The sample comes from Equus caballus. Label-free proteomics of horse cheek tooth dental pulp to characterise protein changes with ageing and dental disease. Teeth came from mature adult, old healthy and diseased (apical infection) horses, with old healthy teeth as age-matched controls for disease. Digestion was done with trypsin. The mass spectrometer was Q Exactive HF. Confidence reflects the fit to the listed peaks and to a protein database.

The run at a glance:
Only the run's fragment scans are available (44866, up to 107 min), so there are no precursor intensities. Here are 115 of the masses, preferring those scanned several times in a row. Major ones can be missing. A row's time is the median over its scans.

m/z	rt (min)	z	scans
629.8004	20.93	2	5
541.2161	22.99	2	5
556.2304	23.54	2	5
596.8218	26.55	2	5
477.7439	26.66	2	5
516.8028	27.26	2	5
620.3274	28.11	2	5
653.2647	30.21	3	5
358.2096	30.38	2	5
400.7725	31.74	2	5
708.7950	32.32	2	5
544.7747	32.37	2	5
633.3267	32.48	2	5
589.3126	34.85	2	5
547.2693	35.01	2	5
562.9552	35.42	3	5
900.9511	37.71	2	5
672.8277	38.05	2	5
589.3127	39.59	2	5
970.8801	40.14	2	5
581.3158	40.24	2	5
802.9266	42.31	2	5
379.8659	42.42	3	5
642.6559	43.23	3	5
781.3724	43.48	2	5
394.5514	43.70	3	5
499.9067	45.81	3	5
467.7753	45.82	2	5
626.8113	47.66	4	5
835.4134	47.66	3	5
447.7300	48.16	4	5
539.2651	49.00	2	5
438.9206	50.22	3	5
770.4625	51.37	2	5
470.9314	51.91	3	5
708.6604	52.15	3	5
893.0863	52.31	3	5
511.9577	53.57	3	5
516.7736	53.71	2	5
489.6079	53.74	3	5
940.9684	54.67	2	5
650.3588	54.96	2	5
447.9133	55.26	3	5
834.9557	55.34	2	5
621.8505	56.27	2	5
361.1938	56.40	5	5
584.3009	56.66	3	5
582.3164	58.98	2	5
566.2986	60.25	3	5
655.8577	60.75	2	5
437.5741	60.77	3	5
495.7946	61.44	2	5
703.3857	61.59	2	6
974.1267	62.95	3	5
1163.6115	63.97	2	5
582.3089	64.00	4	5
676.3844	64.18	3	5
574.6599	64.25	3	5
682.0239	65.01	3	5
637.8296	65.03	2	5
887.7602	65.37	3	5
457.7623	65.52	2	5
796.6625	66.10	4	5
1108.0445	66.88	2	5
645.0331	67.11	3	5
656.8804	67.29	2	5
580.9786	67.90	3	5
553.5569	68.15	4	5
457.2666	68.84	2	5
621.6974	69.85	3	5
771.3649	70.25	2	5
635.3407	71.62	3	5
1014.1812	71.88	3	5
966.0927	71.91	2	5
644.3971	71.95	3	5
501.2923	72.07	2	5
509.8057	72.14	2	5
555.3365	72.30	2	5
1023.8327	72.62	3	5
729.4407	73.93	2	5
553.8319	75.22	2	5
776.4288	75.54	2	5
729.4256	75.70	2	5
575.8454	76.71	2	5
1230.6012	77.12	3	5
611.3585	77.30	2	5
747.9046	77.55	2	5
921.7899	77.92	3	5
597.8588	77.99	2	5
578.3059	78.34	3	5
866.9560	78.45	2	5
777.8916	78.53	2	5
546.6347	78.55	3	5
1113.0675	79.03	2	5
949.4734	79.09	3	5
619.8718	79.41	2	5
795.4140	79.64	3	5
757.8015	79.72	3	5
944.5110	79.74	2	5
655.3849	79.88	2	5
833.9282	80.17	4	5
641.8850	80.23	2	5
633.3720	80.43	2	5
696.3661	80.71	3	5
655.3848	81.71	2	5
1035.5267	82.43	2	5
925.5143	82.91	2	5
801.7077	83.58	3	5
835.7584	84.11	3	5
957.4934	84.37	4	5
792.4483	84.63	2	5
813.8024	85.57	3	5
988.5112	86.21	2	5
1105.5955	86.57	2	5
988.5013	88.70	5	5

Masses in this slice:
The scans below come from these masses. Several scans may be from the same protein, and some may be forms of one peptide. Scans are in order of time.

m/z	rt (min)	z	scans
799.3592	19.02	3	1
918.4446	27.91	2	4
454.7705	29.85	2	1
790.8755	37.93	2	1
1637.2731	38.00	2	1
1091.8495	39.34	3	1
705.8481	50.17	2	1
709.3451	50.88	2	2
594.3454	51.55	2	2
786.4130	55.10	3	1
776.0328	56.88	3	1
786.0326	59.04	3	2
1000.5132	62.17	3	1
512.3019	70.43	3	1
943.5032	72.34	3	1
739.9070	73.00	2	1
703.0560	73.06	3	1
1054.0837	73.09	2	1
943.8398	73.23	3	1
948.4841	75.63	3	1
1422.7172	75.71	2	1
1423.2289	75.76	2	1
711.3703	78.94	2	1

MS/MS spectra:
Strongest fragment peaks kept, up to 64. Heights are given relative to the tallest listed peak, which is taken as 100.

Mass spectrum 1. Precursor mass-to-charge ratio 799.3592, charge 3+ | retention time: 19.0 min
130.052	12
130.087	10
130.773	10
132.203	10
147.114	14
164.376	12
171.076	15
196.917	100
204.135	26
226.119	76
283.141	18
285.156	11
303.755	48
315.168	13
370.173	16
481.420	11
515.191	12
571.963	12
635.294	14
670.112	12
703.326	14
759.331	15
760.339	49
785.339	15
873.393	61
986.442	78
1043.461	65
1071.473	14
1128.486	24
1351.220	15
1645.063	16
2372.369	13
Putative peptide: GESGNKGEP[Oxidation]GAAGPQGP[Oxidation]P[Oxidation]GPSGEEGK
Match confidence: 35%
Source protein: Collagen type I alpha 2 chain (COL1A2, F6RTI8), if the peptide is right
Fragment matches:
y10: 986.442
internal-PQ: 226.119
y11: 1043.461
y9: 873.393
y8: 760.339
y2: 204.135
b13: 1128.486
internal-GPQ: 283.141
internal-P[Oxidation]GAAG: 370.173
internal-P[Oxidation]G: 171.076
b8: 759.331
b12: 1071.473
y1: 147.114
y7: 703.326
y3-H2O: 315.168
y1-NH3: 130.087

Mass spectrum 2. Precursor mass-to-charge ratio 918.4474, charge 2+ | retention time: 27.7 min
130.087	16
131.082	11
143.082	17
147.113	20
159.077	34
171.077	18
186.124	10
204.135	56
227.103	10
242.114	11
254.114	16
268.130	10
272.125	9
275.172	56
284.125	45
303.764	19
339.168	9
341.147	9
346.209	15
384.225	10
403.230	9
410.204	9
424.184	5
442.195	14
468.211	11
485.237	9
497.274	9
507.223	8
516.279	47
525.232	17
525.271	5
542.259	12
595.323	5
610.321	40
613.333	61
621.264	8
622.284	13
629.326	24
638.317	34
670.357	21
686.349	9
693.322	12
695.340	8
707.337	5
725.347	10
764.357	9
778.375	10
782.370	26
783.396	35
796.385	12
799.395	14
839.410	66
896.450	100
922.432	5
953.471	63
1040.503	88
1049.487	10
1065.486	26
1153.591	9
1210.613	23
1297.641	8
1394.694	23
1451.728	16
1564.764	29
Putative peptide: TGP[Oxidation]P[Oxidation]GPSGISGP[Oxidation]P[Oxidation]GPP[Oxidation]GAAGK
Match confidence: 50%
Lower-ranked matches: TGP[Oxidation]P[Oxidation]GPSGISGPP[Oxidation]GP[Oxidation]P[Oxidation]GAAGK (20%)
The fragments leave the site open.
Source protein: Collagen type I alpha 2 chain (COL1A2, F6RTI8), if the peptide is right
Fragment matches for the leading candidate:
y10: 896.450
y12: 1040.503
y19 2+: 839.410
y11: 953.471
y7: 613.333
y3: 275.172
y2: 204.135
y6: 516.279
internal-GP[Oxidation]P[Oxidation]: 284.125
y9: 783.396
b2: 159.077
y18: 1564.764
y14: 1210.613
y16: 1394.694
y8: 670.357
y1: 147.113
internal-GP[Oxidation]: 171.077
internal-P[Oxidation]P[Oxidation]GPSG: 525.232
internal-AA: 143.082
y17: 1451.728
b3-H2O: 254.114
y1-NH3: 130.087
y4: 346.209
b5: 442.195
b9: 796.385
internal-P[Oxidation]P[Oxidation]GPS: 468.211
internal-GPS: 242.114
a2: 131.082
y2-H2O: 186.124
b9-H2O: 778.375
internal-P[Oxidation]P[Oxidation]: 227.103
internal-P[Oxidation]GP: 268.130
internal-GP[Oxidation]P[Oxidation]G: 341.147
b3: 272.125
internal-PP[Oxidation]GAA: 410.204
y5: 403.230
y13: 1153.591
internal-PP[Oxidation]GA: 339.168
y15: 1297.641
internal-P[Oxidation]GPSGI: 525.271
b5-H2O: 424.184
b11-H2O: 922.432

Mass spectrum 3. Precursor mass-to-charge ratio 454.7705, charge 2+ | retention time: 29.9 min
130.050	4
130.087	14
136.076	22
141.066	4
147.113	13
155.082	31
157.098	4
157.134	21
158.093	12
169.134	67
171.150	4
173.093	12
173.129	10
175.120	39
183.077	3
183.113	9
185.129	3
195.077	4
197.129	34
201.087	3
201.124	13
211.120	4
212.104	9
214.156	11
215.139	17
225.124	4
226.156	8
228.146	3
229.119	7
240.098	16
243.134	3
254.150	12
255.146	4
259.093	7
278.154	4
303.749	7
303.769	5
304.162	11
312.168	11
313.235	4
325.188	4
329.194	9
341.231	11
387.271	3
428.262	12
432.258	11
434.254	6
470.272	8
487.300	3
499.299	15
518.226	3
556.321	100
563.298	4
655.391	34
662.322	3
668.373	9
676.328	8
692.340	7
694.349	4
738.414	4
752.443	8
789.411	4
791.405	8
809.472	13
Putative peptide: VGPVGAVGPR
Match confidence: 99%
Source protein: Collagen type I alpha 2 chain (COL1A2, F6RTI8)
Fragment matches:
y6: 556.321
y1: 175.120
y7: 655.391
y5: 499.299
y9: 809.472
b3: 254.150
y4: 428.262
y1-NH3: 158.093
y3-NH3: 312.168
y3: 329.194
a3: 226.156
y8: 752.443
internal-PVGA: 325.188
y2-NH3: 255.146
b2: 157.098

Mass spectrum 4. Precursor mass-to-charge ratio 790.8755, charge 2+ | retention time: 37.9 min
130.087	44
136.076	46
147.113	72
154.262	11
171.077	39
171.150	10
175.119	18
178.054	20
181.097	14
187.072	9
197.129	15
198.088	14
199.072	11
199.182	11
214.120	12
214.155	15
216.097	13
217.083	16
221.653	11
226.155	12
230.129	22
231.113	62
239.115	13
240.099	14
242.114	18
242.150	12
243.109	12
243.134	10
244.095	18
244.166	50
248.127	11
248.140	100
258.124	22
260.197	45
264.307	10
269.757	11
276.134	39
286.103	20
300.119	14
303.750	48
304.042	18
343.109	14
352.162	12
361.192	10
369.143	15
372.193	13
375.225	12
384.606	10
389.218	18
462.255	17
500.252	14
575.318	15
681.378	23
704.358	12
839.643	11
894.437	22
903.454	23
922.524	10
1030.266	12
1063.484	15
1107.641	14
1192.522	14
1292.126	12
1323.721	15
Putative peptide: QFLEC[Carbamidomethyl]AQNQSDLK
Match confidence: 99%
Source protein: Coiled-coil-helix-coiled-coil-helix domain containing 2 (CHCHD2, F7DBR8)
Fragment matches:
a2: 248.140
y1: 147.113
y2: 260.197
y1-NH3: 130.087
b2: 276.134
y8: 903.454
b2-H2O: 258.124
b3: 389.218
y4: 462.255
y9: 1063.484
b4-H2O: 500.252
y10: 1192.522
b3-NH3: 372.193
y6: 704.358
y3: 375.225

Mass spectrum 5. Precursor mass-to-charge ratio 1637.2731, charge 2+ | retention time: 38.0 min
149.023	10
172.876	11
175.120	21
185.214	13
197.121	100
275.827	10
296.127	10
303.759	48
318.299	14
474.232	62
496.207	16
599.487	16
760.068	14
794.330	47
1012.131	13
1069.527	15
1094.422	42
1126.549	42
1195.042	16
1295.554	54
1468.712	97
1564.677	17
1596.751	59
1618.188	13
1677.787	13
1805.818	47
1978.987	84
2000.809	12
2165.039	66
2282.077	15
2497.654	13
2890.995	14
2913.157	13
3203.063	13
Putative peptide: GP[Oxidation]SGP[Oxidation]P[Oxidation]GPDGNKGEP[Oxidation]GVLGAP[Oxidation]GTAGPSGPSGLP[Oxidation]GER
Match confidence: 10%
Lower-ranked matches: GP[Oxidation]SGPP[Oxidation]GP[Oxidation]DGNKGEP[Oxidation]GVLGAP[Oxidation]GTAGPSGPSGLP[Oxidation]GER (10%); GPSGP[Oxidation]P[Oxidation]GP[Oxidation]DGNKGEP[Oxidation]GVLGAP[Oxidation]GTAGPSGPSGLP[Oxidation]GER (10%)
The fragments leave the site open.
Source protein: Collagen type I alpha 2 chain (COL1A2, F6RTI8), if the peptide is right
Fragment matches for the leading candidate:
y16: 1468.712
y22: 1978.987
y24: 2165.039
y4: 474.232
y18: 1596.751
b14: 1295.554
b20: 1805.818
y12: 1126.549
y1: 175.120
b17: 1564.677
internal-P[Oxidation]P[Oxidation]GPD: 496.207
b27 2+: 1195.042
y11: 1069.527
b18: 1677.787

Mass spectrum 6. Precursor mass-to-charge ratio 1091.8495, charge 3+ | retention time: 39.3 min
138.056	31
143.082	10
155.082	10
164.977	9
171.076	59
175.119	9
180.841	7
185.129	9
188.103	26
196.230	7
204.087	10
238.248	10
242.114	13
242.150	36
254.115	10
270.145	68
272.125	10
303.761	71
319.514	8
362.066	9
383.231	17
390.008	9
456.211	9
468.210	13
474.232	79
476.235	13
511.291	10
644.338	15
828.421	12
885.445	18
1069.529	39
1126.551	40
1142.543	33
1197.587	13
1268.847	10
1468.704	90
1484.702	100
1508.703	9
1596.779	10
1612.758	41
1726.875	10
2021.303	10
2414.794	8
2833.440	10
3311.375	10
Putative peptide: GPSGP[Oxidation]P[Oxidation]GP[Oxidation]DGNKGEP[Oxidation]GVLGAP[Oxidation]GTAGPSGPSGLP[Oxidation]GER
Match confidence: 30%
Source protein: Collagen type I alpha 2 chain (COL1A2, F6RTI8), if the peptide is right
Fragment matches:
y16: 1468.704
y4: 474.232
internal-P[Oxidation]GV: 270.145
y12: 1126.551
y11: 1069.529
internal-LGA: 242.150
y9: 885.445
internal-P[Oxidation]GVL: 383.231
y6: 644.338
internal-PSGP[Oxidation]P[Oxidation]: 468.210
b3: 242.114
y13: 1197.587
y8: 828.421
b2: 155.082
internal-P[Oxidation]GVLGA: 511.291
y18: 1596.779
internal-P[Oxidation]GT: 272.125
internal-P[Oxidation]GT-H2O: 254.115
y1: 175.119

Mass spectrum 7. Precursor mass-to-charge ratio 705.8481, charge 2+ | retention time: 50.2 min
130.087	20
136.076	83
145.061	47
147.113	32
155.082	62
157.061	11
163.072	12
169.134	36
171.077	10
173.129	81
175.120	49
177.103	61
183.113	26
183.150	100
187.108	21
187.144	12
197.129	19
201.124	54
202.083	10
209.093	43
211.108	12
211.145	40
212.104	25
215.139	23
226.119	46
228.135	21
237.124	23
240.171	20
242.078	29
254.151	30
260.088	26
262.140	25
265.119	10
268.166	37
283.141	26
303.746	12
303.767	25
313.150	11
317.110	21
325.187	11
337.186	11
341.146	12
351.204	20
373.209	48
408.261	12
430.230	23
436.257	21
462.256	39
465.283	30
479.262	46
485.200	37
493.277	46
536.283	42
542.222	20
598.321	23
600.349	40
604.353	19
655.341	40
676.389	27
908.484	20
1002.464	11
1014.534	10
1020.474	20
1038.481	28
Putative peptide: GSDGSVGPVGPAGPIGS
Match confidence: 99%
Source protein: Collagen type I alpha 2 chain (COL1A2, F6RTI8)
Fragment matches:
y4: 373.209
b2: 145.061
internal-PVGPAG: 479.262
internal-PAGPIG: 493.277
internal-GPA: 226.119
y8: 655.341
internal-GPI: 268.166
b6-H2O: 485.200
internal-VGP: 254.151
b3-H2O: 242.078
b13: 1038.481
b3: 260.088
internal-GPAG: 283.141
y7: 598.321
y5: 430.230
internal-PAGPI: 436.257
b4: 317.110
y11: 908.484
b7-H2O: 542.222
b13-H2O: 1020.474
internal-PVGP: 351.204
y2: 163.072
internal-VGPA: 325.187

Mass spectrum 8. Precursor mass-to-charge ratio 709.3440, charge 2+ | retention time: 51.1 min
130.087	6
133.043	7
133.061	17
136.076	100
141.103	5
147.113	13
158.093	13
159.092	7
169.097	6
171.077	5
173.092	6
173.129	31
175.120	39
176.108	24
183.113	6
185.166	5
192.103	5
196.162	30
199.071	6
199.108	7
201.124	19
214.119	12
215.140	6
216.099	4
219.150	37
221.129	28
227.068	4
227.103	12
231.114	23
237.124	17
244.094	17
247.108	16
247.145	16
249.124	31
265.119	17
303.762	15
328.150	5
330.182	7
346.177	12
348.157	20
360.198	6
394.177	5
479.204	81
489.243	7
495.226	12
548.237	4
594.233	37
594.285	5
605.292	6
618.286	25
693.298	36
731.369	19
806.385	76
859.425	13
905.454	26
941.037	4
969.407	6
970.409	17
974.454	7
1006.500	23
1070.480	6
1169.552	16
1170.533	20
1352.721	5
Putative peptide: FTYTVLVDGC[Carbamidomethyl]SR
Match confidence: 99%
Source protein: Collagen type I alpha 2 chain (COL1A2, F6RTI8)
Fragment matches:
Imm-Y: 136.076
y4: 479.204
y7: 806.385
y1: 175.120
y5: 594.233
y6: 693.298
internal-TV-CO: 173.129
b2: 249.124
a2: 221.129
y8: 905.454
b2-H2O: 231.114
y9: 1006.500
internal-TV: 201.124
internal-TY: 265.119
internal-TY-CO: 237.124
internal-TY-H2O: 247.108
y1-NH3: 158.093
b4-H2O: 495.226
Imm-C(cam): 133.043
internal-TV-H2O: 183.113
b3-H2O: 394.177

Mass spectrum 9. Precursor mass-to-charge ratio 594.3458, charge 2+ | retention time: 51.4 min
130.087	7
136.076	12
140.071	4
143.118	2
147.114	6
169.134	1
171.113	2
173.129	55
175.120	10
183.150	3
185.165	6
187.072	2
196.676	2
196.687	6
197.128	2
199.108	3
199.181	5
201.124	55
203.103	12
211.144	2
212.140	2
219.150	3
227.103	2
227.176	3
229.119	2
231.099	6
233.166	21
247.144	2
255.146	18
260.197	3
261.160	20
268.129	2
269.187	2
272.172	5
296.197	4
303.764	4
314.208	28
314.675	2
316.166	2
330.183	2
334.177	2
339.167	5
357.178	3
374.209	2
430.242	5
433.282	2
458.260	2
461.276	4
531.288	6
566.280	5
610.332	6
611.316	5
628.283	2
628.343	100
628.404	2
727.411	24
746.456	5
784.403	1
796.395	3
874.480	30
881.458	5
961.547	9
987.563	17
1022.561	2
Putative peptide: SILFVPTSAPR
Match confidence: 99%
Source protein: Endoplasmin (HSP90B1, A0A9L0T291)
Fragment matches:
y6: 628.343
b2: 201.124
a2: 173.129
y8: 874.480
b3: 314.208
y7: 727.411
internal-LF-CO: 233.166
internal-LF: 261.160
y2-NH3: 255.146
y9: 987.563
y1: 175.120
y6-H2O: 610.332
y5: 531.288
y6-NH3: 611.316
y2: 272.172
y4: 430.242
internal-IL-CO: 199.181
b3-H2O: 296.197
b4: 461.276
internal-FV-CO: 219.150
internal-PT: 199.108
internal-IL: 227.176
internal-PTSA: 357.178
internal-VP: 197.128
internal-PT-CO: 171.113
internal-FV: 247.144
y6 2+: 314.675
a4: 433.282
internal-VP-CO: 169.134

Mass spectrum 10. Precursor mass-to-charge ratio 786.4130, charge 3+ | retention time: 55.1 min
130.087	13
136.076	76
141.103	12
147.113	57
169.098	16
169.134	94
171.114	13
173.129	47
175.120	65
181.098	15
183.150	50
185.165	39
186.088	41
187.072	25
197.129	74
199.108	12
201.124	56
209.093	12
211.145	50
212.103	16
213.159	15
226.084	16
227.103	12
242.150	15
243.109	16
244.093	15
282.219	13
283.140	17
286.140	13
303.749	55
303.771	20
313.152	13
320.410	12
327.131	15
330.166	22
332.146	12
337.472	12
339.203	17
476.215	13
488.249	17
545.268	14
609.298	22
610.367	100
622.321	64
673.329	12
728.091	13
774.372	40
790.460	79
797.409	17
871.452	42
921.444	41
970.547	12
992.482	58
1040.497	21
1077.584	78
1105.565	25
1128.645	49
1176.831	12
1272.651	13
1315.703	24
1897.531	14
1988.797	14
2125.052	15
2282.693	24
Putative peptide: HTSSLTVANEPILAFTQGSPER with an M+2 precursor
Match confidence: 90%
Source protein: Multifunctional fusion protein (ALDH4A1, A0A9L0TI01)
Fragment matches:
y1: 175.120
y9: 992.482
y8: 921.444
y7: 774.372
y10: 1105.565
y12: 1315.703
b6-H2O: 609.298
b10: 1040.497
b8: 797.409
y4: 488.249
y5: 545.268
y6: 673.329

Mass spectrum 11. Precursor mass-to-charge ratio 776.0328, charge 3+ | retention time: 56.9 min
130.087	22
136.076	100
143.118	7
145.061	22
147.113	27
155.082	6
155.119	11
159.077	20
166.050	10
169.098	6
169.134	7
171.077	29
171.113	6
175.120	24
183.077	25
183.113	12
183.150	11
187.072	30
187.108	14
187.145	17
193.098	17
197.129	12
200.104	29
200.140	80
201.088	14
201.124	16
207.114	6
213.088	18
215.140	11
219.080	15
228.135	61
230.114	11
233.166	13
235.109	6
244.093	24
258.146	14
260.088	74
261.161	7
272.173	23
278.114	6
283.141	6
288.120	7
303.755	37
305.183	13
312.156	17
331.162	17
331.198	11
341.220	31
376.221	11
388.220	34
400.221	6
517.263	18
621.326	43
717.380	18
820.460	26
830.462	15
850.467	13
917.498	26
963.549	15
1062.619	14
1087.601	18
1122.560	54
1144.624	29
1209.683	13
Putative peptide: unidentified
A peptide near this m/z would explain some peaks: DAGYGGLSLSIEGPSK [z=2] - y1 147.113, b2 187.072, b3 244.093, y3 331.198, y4 388.220, y5 517.263, y7 717.380, y8 830.462, y9 917.498, y11 1087.601, y12 1144.624

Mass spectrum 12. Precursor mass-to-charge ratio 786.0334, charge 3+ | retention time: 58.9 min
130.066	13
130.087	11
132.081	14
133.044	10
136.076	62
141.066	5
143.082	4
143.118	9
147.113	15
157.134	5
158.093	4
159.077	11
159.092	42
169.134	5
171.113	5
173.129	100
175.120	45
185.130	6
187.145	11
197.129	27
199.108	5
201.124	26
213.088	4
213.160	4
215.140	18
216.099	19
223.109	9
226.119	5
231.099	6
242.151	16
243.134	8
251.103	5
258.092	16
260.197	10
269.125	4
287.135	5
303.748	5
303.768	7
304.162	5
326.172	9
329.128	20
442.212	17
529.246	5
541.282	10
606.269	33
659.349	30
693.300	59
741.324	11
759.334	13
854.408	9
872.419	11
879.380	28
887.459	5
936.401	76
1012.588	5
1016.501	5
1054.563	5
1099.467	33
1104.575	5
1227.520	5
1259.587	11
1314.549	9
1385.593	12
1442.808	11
Putative peptide: LTESPC[Carbamidomethyl]ALVASQYGWSGNMER
Match confidence: 99%
Source protein: Endoplasmin (HSP90B1, A0A9L0T291)
Fragment matches:
y8: 936.401
Imm-Y: 136.076
y6: 693.300
y1: 175.120
Imm-W: 159.092
y9: 1099.467
y5: 606.269
y7: 879.380
b2-H2O: 197.129
internal-PC[Carbamidomethyl]A: 329.128
internal-SQ: 216.099
b2: 215.140
internal-PC[Carbamidomethyl]AL: 442.212
internal-PC[Carbamidomethyl]: 258.092
b7: 759.334
y12: 1385.593
a2: 187.145
b8: 872.419
internal-AS: 159.077
b7-H2O: 741.324
internal-PC[Carbamidomethyl]ALV: 541.282
Imm-C(cam): 133.044
y11: 1314.549
b8-H2O: 854.408
internal-VA-CO: 143.118
b3-H2O: 326.172
internal-TE: 231.099
internal-AL: 185.130
internal-VA: 171.113
y2-NH3: 287.135
y10: 1227.520
internal-AS-H2O: 141.066
y2: 304.162
internal-AL-CO: 157.134
internal-TE-H2O: 213.088
internal-LV: 213.160
y1-NH3: 158.093

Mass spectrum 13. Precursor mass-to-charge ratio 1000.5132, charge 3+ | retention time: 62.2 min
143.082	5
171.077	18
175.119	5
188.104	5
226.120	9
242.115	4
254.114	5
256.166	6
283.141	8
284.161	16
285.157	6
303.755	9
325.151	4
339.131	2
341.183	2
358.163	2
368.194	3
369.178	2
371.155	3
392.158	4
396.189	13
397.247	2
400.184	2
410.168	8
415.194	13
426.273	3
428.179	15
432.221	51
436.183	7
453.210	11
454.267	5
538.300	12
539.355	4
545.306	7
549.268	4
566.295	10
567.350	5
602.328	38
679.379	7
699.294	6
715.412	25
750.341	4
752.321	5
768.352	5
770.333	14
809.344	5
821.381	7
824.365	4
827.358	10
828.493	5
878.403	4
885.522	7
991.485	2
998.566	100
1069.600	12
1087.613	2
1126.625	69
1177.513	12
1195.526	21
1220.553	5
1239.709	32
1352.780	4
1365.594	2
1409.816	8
Putative peptide: GPSGEP[Oxidation]GTAGPP[Oxidation]GTP[Oxidation]GPQGLLGAP[Oxidation]GILGLP[Oxidation]GSR
Match confidence: 65%
Source protein: Collagen type I alpha 2 chain (COL1A2, F6RTI8), if the peptide is right
Fragment matches:
y10: 998.566
y12: 1126.625
y4: 432.221
y6: 602.328
y13: 1239.709
y7: 715.412
b14: 1195.526
internal-P[Oxidation]G: 171.077
internal-P[Oxidation]GI: 284.161
b5: 428.179
b9: 770.333
internal-P[Oxidation]GPQ: 396.189
y4-NH3: 415.194
b14-H2O: 1177.513
y11: 1069.600
internal-P[Oxidation]GPQG: 453.210
b10: 827.358
internal-P[Oxidation]GPQGL: 566.295
internal-PQ: 226.120
y15: 1409.816
internal-GPQ: 283.141
b5-H2O: 410.168
y9: 885.522
y5: 545.306
b8: 699.294
b9-H2O: 752.321
internal-P[Oxidation]GILG: 454.267
y1: 175.119
y8: 828.493
b10-H2O: 809.344
internal-P[Oxidation]GILGL: 567.350
internal-P[Oxidation]G-CO: 143.082
b3: 242.115
internal-GPP[Oxidation]G: 325.151
internal-PSGE: 371.155
internal-P[Oxidation]GIL: 397.247
a5: 400.184
b16: 1365.594
internal-PP[Oxidation]GT: 369.178
internal-GLP[Oxidation]G: 341.183

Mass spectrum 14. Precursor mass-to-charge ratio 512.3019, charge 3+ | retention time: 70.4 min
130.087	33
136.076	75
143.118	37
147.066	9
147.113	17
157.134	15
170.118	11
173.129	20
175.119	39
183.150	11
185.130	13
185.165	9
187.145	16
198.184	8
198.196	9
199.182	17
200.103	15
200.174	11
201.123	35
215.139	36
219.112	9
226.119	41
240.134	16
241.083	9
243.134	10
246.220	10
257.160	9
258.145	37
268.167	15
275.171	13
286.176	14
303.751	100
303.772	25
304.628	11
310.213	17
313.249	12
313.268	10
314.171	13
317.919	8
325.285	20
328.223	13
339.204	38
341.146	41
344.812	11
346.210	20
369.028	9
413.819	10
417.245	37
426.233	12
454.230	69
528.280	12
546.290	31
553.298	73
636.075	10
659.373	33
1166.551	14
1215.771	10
Putative peptide: DPQLVPILIEAAQK
Match confidence: 99%
Source protein: Sterol-4-alpha-carboxylate 3-dehydrogenase, decarboxylating (NSDHL, F6V9H5)
Fragment matches:
b5: 553.298
b4: 454.230
b3: 341.146
internal-PQL: 339.204
y2-NH3: 258.145
y4: 417.245
y6: 659.373
y1-NH3: 130.087
y5: 546.290
y3: 346.210
y1: 147.113
internal-LVP: 310.213
y2: 275.171
internal-IEA: 314.171
y5-H2O: 528.280
a4: 426.233
y2-H2O: 257.160

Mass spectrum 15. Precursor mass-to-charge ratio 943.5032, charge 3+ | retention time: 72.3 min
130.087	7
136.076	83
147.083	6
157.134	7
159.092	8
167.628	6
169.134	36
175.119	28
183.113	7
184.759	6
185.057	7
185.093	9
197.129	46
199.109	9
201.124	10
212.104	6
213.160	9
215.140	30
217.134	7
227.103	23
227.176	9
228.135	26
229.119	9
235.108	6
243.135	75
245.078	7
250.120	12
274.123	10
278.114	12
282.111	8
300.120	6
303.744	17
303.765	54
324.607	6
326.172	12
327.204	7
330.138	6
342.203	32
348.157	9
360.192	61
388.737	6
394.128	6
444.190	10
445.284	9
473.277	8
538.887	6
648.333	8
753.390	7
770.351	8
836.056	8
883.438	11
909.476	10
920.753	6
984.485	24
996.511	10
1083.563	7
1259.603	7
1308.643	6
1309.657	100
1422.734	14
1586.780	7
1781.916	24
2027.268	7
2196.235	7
Putative peptide: LEVLNYTTIPVYLPEVTIGAHQSDR
Match confidence: 90%
Source protein: NADH dehydrogenase [ubiquinone] 1 alpha subcomplex subunit 10, mitochondrial (NDUFA10, A0A9L0SF30)
Fragment matches:
y12: 1309.657
Imm-Y: 136.076
b2: 243.135
internal-PVY: 360.192
internal-PV: 197.129
internal-PV-CO: 169.134
b3: 342.203
a2: 215.140
y1: 175.119
internal-LN: 228.135
y16: 1781.916
y9: 984.485
internal-PE: 227.103
y13: 1422.734
internal-NY: 278.114
internal-PEV: 326.172
internal-NY-CO: 250.120
y8: 883.438
internal-VT: 201.124
internal-PE-CO: 199.109
internal-EV: 229.119
internal-VL: 213.160
internal-IPVY: 473.277
y7: 770.351
internal-VT-H2O: 183.113
internal-VLN: 327.204
y10: 1083.563

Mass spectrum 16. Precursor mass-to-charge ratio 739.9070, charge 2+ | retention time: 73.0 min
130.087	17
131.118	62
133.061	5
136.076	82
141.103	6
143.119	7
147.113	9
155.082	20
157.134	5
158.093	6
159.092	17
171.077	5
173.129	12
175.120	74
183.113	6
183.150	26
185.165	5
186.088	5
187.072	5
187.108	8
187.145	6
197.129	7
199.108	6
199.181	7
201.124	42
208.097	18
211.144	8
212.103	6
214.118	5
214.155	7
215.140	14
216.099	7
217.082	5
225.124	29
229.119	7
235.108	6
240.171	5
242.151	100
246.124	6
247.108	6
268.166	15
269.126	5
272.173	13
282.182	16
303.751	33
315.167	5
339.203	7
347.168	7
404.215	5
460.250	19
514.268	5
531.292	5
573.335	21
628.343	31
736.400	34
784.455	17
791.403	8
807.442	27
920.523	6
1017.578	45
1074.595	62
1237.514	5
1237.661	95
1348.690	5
Putative peptide: LQYGPLAYILGDR
Match confidence: 99%
Source protein: NADH dehydrogenase [ubiquinone] 1 alpha subcomplex subunit 10, mitochondrial (NDUFA10, A0A9L0SF30)
Fragment matches:
b2: 242.151
y11: 1237.661
Imm-Y: 136.076
y1: 175.120
y10: 1074.595
y9: 1017.578
y6: 736.400
b2-NH3: 225.124
y7: 807.442
internal-PL-CO: 183.150
y5: 573.335
internal-GP: 155.082
y4: 460.250
internal-PLA: 282.182
internal-GPL: 268.166
internal-PL: 211.144
y3: 347.168
internal-GPLA: 339.203
a2: 214.155
internal-AY: 235.108
y1-NH3: 158.093
y8: 920.523
y12-NH3: 1348.690

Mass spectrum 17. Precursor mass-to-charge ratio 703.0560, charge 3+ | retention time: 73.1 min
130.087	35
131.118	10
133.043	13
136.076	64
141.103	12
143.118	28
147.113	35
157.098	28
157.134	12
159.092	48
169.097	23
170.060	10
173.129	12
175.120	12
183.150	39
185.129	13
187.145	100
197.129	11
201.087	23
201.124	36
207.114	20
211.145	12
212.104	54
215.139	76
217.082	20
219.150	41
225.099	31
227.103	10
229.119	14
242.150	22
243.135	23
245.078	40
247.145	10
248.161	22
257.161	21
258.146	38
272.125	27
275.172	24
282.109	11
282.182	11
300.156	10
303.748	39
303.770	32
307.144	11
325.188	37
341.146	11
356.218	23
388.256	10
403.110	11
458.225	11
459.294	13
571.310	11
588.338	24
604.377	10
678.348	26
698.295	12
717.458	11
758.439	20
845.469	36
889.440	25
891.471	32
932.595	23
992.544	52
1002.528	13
Putative peptide: TIVNYSPNLIFSGIEAIQK
Match confidence: 99%
Source protein: Integrin alpha-1 (ITGA1, F6SHD8)
Fragment matches:
a2: 187.145
b2: 215.139
Imm-Y: 136.076
y9: 992.544
y2-NH3: 258.146
internal-PNL: 325.188
y8: 845.469
y1-NH3: 130.087
y1: 147.113
b6: 678.348
b8: 889.440
y5: 588.338
y2: 275.172
y2-H2O: 257.161
y7: 758.439
y4: 459.294
b9: 1002.528
b2-H2O: 197.129
y5-NH3: 571.310
internal-GIE: 300.156
y3: 388.256

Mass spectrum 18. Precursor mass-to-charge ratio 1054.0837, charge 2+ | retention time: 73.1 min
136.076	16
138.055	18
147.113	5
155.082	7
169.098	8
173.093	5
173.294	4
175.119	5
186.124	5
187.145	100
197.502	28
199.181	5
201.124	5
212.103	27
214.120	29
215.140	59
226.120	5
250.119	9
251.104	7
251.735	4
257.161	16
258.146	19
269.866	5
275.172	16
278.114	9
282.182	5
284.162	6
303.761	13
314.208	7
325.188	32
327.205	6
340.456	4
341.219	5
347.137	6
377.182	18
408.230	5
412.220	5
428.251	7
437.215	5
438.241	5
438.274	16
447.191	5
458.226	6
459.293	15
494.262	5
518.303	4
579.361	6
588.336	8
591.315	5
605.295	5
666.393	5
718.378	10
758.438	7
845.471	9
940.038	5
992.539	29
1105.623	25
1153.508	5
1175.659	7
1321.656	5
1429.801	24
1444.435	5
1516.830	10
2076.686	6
The same neutral mass as scan 17, in a different charge state and at about the same time. Shared peaks include scan 17's b2, y1, y2, y4, y5, y7, y8 and y9.
Putative peptide: TIVNYSPNLIFSGIEAIQK
Match confidence: 99%
Source protein: Integrin alpha-1 (ITGA1, F6SHD8)
Fragment matches:
a2: 187.145
b2: 215.140
internal-PNL: 325.188
y9: 992.539
internal-VN: 214.120
internal-PN: 212.103
y10: 1105.623
y13: 1429.801
y2-NH3: 258.146
internal-VNY: 377.182
y2-H2O: 257.161
internal-PNLI: 438.274
y2: 275.172
Imm-Y: 136.076
y4: 459.293
y14: 1516.830
internal-NY-CO: 250.119
y8: 845.471
internal-NY: 278.114
y5: 588.336
y7: 758.438
internal-YS: 251.104
b3: 314.208
b4: 428.251
internal-IVN: 327.205
internal-SPNL: 412.220
y1: 147.113
internal-VN-CO: 186.124
internal-NLI: 341.219
b5: 591.315

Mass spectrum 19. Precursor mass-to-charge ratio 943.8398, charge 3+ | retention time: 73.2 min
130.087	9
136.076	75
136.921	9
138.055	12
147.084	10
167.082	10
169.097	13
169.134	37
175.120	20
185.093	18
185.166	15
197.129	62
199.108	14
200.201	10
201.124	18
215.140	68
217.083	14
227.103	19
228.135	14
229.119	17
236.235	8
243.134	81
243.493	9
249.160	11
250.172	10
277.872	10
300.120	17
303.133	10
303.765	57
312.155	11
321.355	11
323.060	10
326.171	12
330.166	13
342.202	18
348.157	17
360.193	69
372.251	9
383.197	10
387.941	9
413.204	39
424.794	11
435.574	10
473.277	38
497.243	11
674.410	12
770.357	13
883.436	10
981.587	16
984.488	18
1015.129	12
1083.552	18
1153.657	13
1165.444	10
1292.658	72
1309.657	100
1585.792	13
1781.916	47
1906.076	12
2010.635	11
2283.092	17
Putative peptide: LEVLNYTTIPVYLPEVTIGAHQSDR with an M+1 precursor
Match confidence: 90%
Source protein: NADH dehydrogenase [ubiquinone] 1 alpha subcomplex subunit 10, mitochondrial (NDUFA10, A0A9L0SF30)
Fragment matches:
y12: 1309.657
b2: 243.134
Imm-Y: 136.076
internal-PVY: 360.193
a2: 215.140
y16: 1781.916
internal-IPVY: 473.277
y1: 175.120
y9: 984.488
y10: 1083.552
b3: 342.202
y14: 1585.792
y7: 770.357
internal-EVT: 330.166
internal-PEV: 326.171
internal-EVT-H2O: 312.155
y8: 883.436

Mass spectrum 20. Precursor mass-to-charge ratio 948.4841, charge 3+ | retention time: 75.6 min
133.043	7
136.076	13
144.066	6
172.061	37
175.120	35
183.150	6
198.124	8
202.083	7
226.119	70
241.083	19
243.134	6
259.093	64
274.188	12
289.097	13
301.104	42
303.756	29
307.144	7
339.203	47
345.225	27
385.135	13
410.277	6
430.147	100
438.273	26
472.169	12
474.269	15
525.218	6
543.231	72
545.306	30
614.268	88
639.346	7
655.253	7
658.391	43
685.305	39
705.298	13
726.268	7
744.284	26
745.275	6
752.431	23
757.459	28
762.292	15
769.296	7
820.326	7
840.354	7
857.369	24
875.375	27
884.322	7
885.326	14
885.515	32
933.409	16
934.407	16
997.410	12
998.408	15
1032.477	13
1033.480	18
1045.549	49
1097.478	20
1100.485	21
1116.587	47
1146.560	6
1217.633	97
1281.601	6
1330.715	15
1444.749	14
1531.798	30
Putative peptide: EGTDSSQGIPQLVSNITAC[Carbamidomethyl]QVIAEAVR
Match confidence: 99%
Source protein: T-complex protein 1 subunit eta (CCT7, F6XSN2)
Fragment matches:
y11: 1217.633
y9: 1045.549
y10: 1116.587
internal-IPQ: 339.203
y6: 658.391
y1: 175.120
y8: 885.515
y5: 545.306
y14: 1531.798
y7: 757.459
b9: 875.375
y3: 345.225
internal-PQLV: 438.273
b8-H2O: 744.284
b9-H2O: 857.369
b11: 1100.485
y12: 1330.715
y4: 474.269
b8: 762.292
y13: 1444.749
b4-H2O: 385.135
y2: 274.188
b5-H2O: 472.169
Imm-C(cam): 133.043
internal-PQLVSN: 639.346

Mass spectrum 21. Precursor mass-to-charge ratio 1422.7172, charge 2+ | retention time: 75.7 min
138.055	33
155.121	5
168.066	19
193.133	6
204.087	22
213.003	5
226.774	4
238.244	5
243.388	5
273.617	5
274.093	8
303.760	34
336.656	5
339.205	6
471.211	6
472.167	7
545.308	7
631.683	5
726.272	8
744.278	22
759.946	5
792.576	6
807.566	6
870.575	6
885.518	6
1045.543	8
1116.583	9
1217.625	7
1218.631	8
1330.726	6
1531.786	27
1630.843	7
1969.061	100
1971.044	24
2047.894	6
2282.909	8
Putative peptide: EGTDSSQGIPQLVSNITAC[Carbamidomethyl]QVIAEAVR with an M+1 precursor
Match confidence: 90%
Source protein: T-complex protein 1 subunit eta (CCT7, F6XSN2)
Fragment matches:
y18: 1969.061
y14: 1531.786
b8-H2O: 744.278
y10: 1116.583
y11 iso1: 1218.631
y9: 1045.543
y15: 1630.843
y5: 545.308
y11: 1217.625
b5-H2O: 472.167
y12: 1330.726
internal-IPQ: 339.205
y8: 885.518

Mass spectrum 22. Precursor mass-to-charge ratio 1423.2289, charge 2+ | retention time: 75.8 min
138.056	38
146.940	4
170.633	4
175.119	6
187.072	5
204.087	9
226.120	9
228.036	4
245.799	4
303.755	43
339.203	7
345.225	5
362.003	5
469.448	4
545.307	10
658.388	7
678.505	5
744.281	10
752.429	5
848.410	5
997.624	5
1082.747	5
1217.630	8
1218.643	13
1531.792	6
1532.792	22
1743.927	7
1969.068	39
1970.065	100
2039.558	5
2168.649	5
Putative peptide: EGTDSSQGIPQLVSNITAC[Carbamidomethyl]QVIAEAVR with an M+2 precursor
Match confidence: 90%
Source protein: T-complex protein 1 subunit eta (CCT7, F6XSN2)
Fragment matches:
y18 iso1: 1970.065
y18: 1969.068
y14 iso1: 1532.792
y11 iso1: 1218.643
y5: 545.307
b8-H2O: 744.281
y11: 1217.630
internal-IPQ: 339.203
y6: 658.388
y14: 1531.792
y1: 175.119
b2: 187.072
y3: 345.225

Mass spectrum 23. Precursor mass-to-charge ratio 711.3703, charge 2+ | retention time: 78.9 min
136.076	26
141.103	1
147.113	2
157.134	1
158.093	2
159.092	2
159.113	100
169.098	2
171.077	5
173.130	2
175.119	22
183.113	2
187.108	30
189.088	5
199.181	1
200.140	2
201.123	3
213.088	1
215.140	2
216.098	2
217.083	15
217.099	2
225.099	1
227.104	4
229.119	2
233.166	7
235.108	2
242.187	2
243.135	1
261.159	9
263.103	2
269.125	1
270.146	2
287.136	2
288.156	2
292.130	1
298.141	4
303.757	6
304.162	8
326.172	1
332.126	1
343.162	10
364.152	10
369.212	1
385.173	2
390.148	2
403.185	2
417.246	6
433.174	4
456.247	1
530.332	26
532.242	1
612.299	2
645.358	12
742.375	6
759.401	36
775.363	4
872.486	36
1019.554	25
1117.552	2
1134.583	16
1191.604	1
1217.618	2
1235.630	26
Putative peptide: SVTDFLNDLLER
Match confidence: 99%
Source protein: Integrin alpha-1 (ITGA1, F6SHD8)
Fragment matches:
a2: 159.113
y7: 872.486
y6: 759.401
b2: 187.108
y4: 530.332
y10: 1235.630
y8: 1019.554
y1: 175.119
y9: 1134.583
internal-TD: 217.083
y5: 645.358
internal-LND: 343.162
internal-TDF: 364.152
internal-FL: 261.159
y2: 304.162
internal-FL-CO: 233.166
y3: 417.246
y6-NH3: 742.375
internal-TD-CO: 189.088
internal-VT: 201.123
internal-VT-CO: 173.130
b3-H2O: 270.146
b4-H2O: 385.173
y2-NH3: 287.136
y9-NH3: 1117.552
y10-H2O: 1217.618
b3: 288.156
y1-NH3: 158.093
internal-LE-CO: 215.140
internal-VT-H2O: 183.113
internal-DF-CO: 235.108
internal-DF: 263.103
b2-H2O: 169.098
internal-DL: 229.119
b4: 403.185
internal-LE: 243.135
internal-LNDL: 456.247
b5-H2O: 532.242

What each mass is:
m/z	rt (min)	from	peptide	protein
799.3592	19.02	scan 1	GESGNKGEP[Oxidation]GAAGPQGP[Oxidation]P[Oxidation]GPSGEEGK (only a guess)	COL1A2, if the peptide is right
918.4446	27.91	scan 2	TGP[Oxidation]P[Oxidation]GPSGISGP[Oxidation]P[Oxidation]GPP[Oxidation]GAAGK (uncertain)	COL1A2, if the peptide is right
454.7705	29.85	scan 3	VGPVGAVGPR	COL1A2
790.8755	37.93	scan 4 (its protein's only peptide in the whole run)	QFLEC[Carbamidomethyl]AQNQSDLK	CHCHD2 (rests on one peptide)
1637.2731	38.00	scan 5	GP[Oxidation]SGP[Oxidation]P[Oxidation]GPDGNKGEP[Oxidation]GVLGAP[Oxidation]GTAGPSGPSGLP[Oxidation]GER (only a guess)	COL1A2, if the peptide is right
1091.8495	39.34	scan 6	GPSGP[Oxidation]P[Oxidation]GP[Oxidation]DGNKGEP[Oxidation]GVLGAP[Oxidation]GTAGPSGPSGLP[Oxidation]GER (only a guess)	COL1A2, if the peptide is right
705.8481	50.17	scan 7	GSDGSVGPVGPAGPIGS	COL1A2
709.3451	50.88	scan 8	FTYTVLVDGC[Carbamidomethyl]SR	COL1A2
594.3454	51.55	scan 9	SILFVPTSAPR	HSP90B1
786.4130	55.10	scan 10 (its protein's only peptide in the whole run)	HTSSLTVANEPILAFTQGSPER with an M+2 precursor	ALDH4A1 (rests on one peptide)
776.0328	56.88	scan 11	no label	-
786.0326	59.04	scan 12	LTESPC[Carbamidomethyl]ALVASQYGWSGNMER	HSP90B1
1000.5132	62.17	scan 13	GPSGEP[Oxidation]GTAGPP[Oxidation]GTP[Oxidation]GPQGLLGAP[Oxidation]GILGLP[Oxidation]GSR (uncertain)	COL1A2, if the peptide is right
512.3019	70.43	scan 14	DPQLVPILIEAAQK	NSDHL
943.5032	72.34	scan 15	LEVLNYTTIPVYLPEVTIGAHQSDR	NDUFA10
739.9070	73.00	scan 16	LQYGPLAYILGDR	NDUFA10
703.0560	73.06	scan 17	TIVNYSPNLIFSGIEAIQK	ITGA1
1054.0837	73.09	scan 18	TIVNYSPNLIFSGIEAIQK	ITGA1
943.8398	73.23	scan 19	LEVLNYTTIPVYLPEVTIGAHQSDR with an M+1 precursor	NDUFA10
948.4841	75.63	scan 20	EGTDSSQGIPQLVSNITAC[Carbamidomethyl]QVIAEAVR	CCT7
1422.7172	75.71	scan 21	EGTDSSQGIPQLVSNITAC[Carbamidomethyl]QVIAEAVR with an M+1 precursor	CCT7
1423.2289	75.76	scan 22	EGTDSSQGIPQLVSNITAC[Carbamidomethyl]QVIAEAVR with an M+2 precursor	CCT7
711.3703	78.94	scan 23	SVTDFLNDLLER	ITGA1

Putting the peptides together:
- Scans 3, 7 and 8: 3 peptides of Collagen type I alpha 2 chain (COL1A2, F6RTI8). These scans cover residues 233-249, 985-994 and 1306-1317 of its 1364 residues. Scans 1, 2, 5, 6 and 13 may belong here too.
- Scans 9 and 12: 2 peptides of Endoplasmin (HSP90B1, A0A9L0T291). These scans cover residues 385-395 and 640-660 of its 814 residues.
- Scans 15, 16 and 19: 2 peptides of NADH dehydrogenase [ubiquinone] 1 alpha subcomplex subunit 10, mitochondrial (NDUFA10, A0A9L0SF30). These scans cover residues 36-48 and 302-326 of its 382 residues.
- Scans 17, 18 and 23: 2 peptides of Integrin alpha-1 (ITGA1, F6SHD8). These scans cover residues 217-228 and 885-903 of its 1208 residues.